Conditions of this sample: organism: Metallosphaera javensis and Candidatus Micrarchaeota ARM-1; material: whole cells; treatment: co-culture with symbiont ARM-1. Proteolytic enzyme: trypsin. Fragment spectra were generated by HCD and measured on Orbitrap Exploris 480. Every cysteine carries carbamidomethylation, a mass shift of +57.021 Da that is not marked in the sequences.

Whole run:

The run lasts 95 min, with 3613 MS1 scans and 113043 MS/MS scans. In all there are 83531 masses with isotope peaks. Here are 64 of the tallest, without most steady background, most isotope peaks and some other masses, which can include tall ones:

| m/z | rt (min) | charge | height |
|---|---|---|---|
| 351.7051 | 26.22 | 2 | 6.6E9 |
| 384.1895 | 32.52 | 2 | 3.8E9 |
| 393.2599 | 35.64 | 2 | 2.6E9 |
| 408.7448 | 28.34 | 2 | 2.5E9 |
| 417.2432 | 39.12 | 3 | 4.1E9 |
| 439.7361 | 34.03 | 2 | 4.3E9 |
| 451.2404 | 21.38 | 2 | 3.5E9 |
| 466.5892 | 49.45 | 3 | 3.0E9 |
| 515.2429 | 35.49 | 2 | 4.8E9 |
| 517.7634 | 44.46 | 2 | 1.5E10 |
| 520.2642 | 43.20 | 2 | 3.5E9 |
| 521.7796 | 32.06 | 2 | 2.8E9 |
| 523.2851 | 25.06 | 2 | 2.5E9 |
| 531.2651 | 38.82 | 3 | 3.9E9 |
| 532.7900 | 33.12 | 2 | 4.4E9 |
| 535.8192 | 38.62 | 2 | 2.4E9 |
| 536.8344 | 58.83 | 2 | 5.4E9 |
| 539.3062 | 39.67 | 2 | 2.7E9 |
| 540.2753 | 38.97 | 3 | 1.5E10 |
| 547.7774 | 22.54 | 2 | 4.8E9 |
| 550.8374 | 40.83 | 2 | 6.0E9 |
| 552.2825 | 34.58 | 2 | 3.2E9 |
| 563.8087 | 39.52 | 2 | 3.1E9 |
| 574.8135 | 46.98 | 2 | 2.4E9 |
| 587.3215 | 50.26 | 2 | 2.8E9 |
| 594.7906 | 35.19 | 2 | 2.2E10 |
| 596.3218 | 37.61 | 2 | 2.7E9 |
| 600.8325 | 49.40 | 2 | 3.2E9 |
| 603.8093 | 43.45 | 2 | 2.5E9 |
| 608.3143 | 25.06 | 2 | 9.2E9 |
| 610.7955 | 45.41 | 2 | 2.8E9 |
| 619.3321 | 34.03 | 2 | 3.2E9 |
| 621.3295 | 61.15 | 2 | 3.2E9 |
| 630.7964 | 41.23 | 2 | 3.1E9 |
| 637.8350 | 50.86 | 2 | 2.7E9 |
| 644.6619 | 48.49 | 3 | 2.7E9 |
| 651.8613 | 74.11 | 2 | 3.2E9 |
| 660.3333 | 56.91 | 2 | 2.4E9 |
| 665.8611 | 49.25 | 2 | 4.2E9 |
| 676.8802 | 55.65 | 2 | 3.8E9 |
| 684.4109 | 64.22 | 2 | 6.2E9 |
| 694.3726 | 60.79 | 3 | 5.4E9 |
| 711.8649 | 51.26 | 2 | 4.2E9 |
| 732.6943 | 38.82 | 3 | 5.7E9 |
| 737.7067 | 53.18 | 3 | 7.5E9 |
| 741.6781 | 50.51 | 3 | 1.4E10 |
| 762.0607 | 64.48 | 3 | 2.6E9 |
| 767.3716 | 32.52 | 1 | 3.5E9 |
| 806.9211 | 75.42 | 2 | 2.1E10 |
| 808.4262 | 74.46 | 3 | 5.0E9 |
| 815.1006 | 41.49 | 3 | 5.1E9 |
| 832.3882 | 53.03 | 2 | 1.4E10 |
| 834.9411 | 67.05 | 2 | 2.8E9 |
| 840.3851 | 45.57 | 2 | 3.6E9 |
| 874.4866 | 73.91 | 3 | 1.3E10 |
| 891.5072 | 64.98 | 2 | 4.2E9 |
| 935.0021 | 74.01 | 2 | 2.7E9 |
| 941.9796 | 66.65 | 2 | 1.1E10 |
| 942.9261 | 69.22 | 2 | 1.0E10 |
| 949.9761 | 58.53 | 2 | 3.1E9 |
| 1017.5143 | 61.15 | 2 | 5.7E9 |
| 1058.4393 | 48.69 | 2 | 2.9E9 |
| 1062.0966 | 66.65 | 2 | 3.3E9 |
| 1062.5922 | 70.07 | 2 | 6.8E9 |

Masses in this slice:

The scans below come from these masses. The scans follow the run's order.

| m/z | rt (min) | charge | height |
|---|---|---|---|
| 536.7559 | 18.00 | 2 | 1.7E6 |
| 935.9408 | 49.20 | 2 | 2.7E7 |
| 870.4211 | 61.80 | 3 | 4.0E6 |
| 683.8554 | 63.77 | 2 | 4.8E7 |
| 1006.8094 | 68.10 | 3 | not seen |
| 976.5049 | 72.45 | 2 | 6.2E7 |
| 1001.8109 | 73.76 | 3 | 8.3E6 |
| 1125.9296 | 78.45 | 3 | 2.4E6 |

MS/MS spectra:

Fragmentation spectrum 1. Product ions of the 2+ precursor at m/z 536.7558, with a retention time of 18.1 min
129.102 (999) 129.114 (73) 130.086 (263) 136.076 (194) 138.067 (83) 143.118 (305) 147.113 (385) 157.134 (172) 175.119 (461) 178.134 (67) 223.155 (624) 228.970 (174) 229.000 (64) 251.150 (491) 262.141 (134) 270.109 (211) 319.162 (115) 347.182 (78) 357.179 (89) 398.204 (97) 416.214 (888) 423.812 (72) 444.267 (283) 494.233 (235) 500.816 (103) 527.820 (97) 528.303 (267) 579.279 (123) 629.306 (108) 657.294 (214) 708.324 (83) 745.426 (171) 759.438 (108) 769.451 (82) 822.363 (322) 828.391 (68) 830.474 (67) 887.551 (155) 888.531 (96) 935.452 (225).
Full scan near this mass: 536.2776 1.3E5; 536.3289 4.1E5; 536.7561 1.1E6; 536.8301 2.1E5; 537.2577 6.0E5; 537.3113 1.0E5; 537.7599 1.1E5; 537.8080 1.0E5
Candidate sequences:
  HLNEYPGDK [99%]
Fragment annotation:
y1-H2O 129.102
y1-NH3 130.086
immonium Y 136.076
y1 147.113
a2 223.155
b2 251.150
y2 262.141
PGD internal 270.109
y3 319.162
b3-H2O 347.182
LNE internal 357.179
y4-H2O 398.204
y4 416.214
b4 494.233
y5 579.279
a5 629.306
b5 657.294
y6 708.324
y7 822.363
y8 935.452

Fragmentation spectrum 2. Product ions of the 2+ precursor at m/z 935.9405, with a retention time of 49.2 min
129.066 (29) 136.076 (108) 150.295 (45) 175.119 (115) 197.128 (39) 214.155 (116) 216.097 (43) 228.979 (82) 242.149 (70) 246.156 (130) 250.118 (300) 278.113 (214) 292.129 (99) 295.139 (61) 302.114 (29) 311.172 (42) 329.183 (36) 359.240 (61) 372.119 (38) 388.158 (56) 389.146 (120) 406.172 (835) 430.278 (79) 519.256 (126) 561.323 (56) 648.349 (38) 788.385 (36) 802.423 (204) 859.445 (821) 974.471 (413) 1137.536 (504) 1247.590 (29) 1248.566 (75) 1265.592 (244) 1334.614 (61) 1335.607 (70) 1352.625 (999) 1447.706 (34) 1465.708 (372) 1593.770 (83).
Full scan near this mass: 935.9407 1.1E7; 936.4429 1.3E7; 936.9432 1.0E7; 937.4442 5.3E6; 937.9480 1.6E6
Candidate sequences:
  NYQISQYDGPGSMAIAR [99%]
Fragment annotation:
immonium Y 136.076
y1 175.119
QI-CO internal 214.155
SQ internal 216.097
QI internal 242.149
y2 246.156
a2 250.118
b2 278.113
YQ internal 292.129
QIS-H2O internal 311.172
QIS internal 329.183
y3 359.240
b3-H2O 388.158
b3-NH3 389.146
b3 406.172
y4 430.278
b4 519.256
y5 561.323
y6 648.349
y15-H2O++ 788.385
y8 802.423
y9 859.445
y10 974.471
y11 1137.536
y12-H2O 1247.590
y12-NH3 1248.566
y12 1265.592
y13-H2O 1334.614
y13-NH3 1335.607
y13 1352.625
y14-H2O 1447.706
y14 1465.708
y15 1593.770

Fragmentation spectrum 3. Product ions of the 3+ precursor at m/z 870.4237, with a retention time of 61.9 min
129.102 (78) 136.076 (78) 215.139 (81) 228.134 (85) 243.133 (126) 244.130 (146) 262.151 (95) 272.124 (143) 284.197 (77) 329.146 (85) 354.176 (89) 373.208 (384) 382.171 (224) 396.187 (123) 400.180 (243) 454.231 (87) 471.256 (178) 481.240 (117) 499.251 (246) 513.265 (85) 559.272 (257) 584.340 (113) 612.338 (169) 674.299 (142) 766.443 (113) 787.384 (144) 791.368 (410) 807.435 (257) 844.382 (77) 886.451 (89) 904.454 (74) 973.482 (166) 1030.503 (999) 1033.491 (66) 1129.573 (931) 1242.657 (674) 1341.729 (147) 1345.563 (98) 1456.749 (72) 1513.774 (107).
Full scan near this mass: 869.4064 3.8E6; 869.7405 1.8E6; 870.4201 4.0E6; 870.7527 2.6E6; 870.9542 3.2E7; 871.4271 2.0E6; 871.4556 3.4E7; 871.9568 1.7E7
Candidate sequences:
  IEIDKDQELMNMLEIPPYGDSR as its M+3 isotope [60%]
Fragment annotation:
immonium Y 136.076
a2 215.139
b2 243.133
y2 262.151
y7++ 396.187
b13++ 787.384
y7 791.368
y8 904.454
y9 1033.491

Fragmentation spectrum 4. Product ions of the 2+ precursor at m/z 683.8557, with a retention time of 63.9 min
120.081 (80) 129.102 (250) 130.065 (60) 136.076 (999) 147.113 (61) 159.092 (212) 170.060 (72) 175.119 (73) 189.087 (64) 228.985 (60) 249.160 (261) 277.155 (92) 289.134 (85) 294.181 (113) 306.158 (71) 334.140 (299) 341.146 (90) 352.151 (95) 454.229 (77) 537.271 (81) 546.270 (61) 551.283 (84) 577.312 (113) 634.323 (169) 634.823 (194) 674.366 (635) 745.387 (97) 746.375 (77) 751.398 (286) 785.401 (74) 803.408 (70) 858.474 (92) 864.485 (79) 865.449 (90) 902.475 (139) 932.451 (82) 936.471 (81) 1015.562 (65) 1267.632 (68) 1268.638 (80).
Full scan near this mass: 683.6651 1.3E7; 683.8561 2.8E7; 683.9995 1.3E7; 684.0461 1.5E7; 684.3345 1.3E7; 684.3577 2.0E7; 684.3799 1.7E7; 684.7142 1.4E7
Candidate sequences:
  STYIVEPPWFK [99%]
Fragment annotation:
immonium F 120.081
y1-H2O 129.102
immonium Y 136.076
y1 147.113
immonium W 159.092
b2 189.087
y2-NH3 277.155
y2 294.181
b3-H2O 334.140
b3 352.151
y4 577.312
y5 674.366
y6-H2O 785.401
y6 803.408
y7 902.475
y8 1015.562

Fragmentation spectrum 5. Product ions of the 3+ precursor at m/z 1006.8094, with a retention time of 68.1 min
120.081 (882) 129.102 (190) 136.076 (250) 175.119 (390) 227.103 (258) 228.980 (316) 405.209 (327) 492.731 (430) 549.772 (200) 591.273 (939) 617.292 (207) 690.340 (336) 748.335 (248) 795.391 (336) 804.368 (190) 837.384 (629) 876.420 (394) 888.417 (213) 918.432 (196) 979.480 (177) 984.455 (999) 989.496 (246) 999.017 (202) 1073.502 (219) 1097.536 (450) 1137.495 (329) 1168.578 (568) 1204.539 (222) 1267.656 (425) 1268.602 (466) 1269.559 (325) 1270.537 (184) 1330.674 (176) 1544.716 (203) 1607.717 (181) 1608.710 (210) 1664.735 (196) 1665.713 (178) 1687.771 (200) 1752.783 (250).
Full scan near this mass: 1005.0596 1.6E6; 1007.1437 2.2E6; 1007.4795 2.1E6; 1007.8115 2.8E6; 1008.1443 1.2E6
Candidate sequences:
  AVAHESGANFIAVSGPELMNM(+15.99)WVGETER [85%]
  AVAHESGANFIAVSGPELM(+15.99)NMWVGETER [5%]
Same sequence; the site is what is uncertain.
Fragment annotation for the first candidate:
immonium F 120.081
y1 175.119
PE internal 227.103
y3 405.209
b10++ 492.731
y5 591.273
y6 690.340
y13++ 804.368
b9 837.384
y7 876.420
b10 984.455
y9-CH4SO 1073.502
b11 1097.536
y9 1137.495
b12 1168.578
y10-CH4SO 1204.539
y13 1607.717
y13 M+1 1608.710
y14 1664.735
y15-CH4SO 1687.771

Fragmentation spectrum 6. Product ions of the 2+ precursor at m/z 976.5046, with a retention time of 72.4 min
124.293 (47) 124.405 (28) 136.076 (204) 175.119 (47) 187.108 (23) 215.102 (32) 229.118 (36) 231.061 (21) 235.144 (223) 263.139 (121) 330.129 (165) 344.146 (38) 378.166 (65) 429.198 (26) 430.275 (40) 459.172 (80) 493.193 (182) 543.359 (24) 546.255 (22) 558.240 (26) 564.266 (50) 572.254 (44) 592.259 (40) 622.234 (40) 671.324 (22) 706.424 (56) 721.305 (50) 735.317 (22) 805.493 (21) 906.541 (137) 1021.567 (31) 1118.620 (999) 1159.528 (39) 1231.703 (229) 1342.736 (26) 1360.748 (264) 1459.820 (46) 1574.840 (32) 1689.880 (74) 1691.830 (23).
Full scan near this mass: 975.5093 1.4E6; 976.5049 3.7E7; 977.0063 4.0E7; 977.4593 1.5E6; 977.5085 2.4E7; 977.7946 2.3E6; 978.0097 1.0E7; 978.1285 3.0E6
Candidate sequences:
  YIDDVDLPN(+0.98)TVYLGVVR [98%]
Fragment annotation:
immonium Y 136.076
y1 175.119
DV-CO internal 187.108
DV internal 215.102
ID internal 229.118
DD internal 231.061
VY-CO internal 235.144
VY internal 263.139
DDV internal 330.129
IDD internal 344.146
y4 430.275
y5 543.359
y6 706.424
b6 721.305
y7 805.493
y8 906.541
y9 1021.567
y10 1118.620
y11 1231.703

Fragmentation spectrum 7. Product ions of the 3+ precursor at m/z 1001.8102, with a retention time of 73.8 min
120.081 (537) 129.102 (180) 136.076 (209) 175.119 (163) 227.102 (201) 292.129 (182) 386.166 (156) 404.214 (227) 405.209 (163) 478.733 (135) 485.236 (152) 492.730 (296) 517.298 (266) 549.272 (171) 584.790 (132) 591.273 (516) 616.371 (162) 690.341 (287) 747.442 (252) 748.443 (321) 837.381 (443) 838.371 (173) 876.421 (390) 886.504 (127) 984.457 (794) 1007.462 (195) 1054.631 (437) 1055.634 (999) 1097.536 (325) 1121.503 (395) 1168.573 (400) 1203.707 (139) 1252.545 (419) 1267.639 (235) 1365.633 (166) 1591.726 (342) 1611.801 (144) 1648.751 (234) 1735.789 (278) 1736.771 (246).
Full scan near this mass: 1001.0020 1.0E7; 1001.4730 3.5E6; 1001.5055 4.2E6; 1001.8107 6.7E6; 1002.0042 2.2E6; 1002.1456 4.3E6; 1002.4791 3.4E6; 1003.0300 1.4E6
Candidate sequences:
  AVAHESGANFIAVSGPELMNMWVGETER as its M+1 isotope [99%]
Fragment annotation:
immonium F 120.081
y1 175.119
PE internal 227.102
y3 405.209
b10++ 492.730
b11++ 549.272
b12++ 584.790
y5 591.273
y6 690.341
b9 837.381
y7 876.421
b10 984.457
y8 1007.462
b11 1097.536
y9 1121.503
b12 1168.573
y10 1252.545
b13 1267.639
y11 1365.633
y13 1591.726
y14 1648.751
y15 1735.789

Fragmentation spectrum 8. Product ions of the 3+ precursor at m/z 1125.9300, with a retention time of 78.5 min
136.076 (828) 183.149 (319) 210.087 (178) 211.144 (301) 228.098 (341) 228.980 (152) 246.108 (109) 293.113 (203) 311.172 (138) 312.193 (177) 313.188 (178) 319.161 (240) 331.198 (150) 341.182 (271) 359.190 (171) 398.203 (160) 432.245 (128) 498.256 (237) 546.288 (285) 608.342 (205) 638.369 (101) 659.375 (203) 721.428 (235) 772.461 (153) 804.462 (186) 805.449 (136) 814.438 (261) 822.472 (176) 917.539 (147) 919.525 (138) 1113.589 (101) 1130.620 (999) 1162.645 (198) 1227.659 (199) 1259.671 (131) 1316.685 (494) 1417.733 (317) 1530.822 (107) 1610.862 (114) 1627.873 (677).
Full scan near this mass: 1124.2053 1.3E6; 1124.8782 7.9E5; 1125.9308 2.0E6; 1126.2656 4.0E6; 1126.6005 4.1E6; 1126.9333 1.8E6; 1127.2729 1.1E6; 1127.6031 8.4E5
Candidate sequences:
  ASSIPVNSPIITLYEYPLTGEPNFLLNLGDK [90%]
Fragment annotation:
immonium Y 136.076
IP-CO internal 183.149
IP internal 211.144
b3-H2O 228.098
b3 246.108
YE internal 293.113
PVN internal 311.172
PLT internal 312.193
y3 319.161
a4 331.198
b4-H2O 341.182
b4 359.190
PVNS internal 398.203
y4 432.245
PLTGE internal 498.256
y5 546.288
PVNSPI internal 608.342
y6 659.375
y7 772.461
y15++ 814.438
y8 919.525
y10-NH3 1113.589
y10 1130.620
b12-H2O 1162.645
y11 1259.671
y12 1316.685
y13 1417.733
y14 1530.822
y15 1627.873

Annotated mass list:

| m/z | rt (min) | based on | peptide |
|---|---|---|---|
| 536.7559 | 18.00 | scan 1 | HLNEYPGDK |
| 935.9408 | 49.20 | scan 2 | NYQISQYDGPGSMAIAR |
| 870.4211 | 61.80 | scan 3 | IEIDKDQELMNMLEIPPYGDSR as its M+3 isotope (uncertain) |
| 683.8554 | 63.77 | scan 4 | STYIVEPPWFK |
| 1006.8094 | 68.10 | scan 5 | AVAHESGANFIAVSGPELMNM(+15.99)WVGETER (site uncertain) |
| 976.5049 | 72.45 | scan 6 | YIDDVDLPN(+0.98)TVYLGVVR |
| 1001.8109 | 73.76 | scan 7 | AVAHESGANFIAVSGPELMNMWVGETER as its M+1 isotope |
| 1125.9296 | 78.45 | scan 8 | ASSIPVNSPIITLYEYPLTGEPNFLLNLGDK |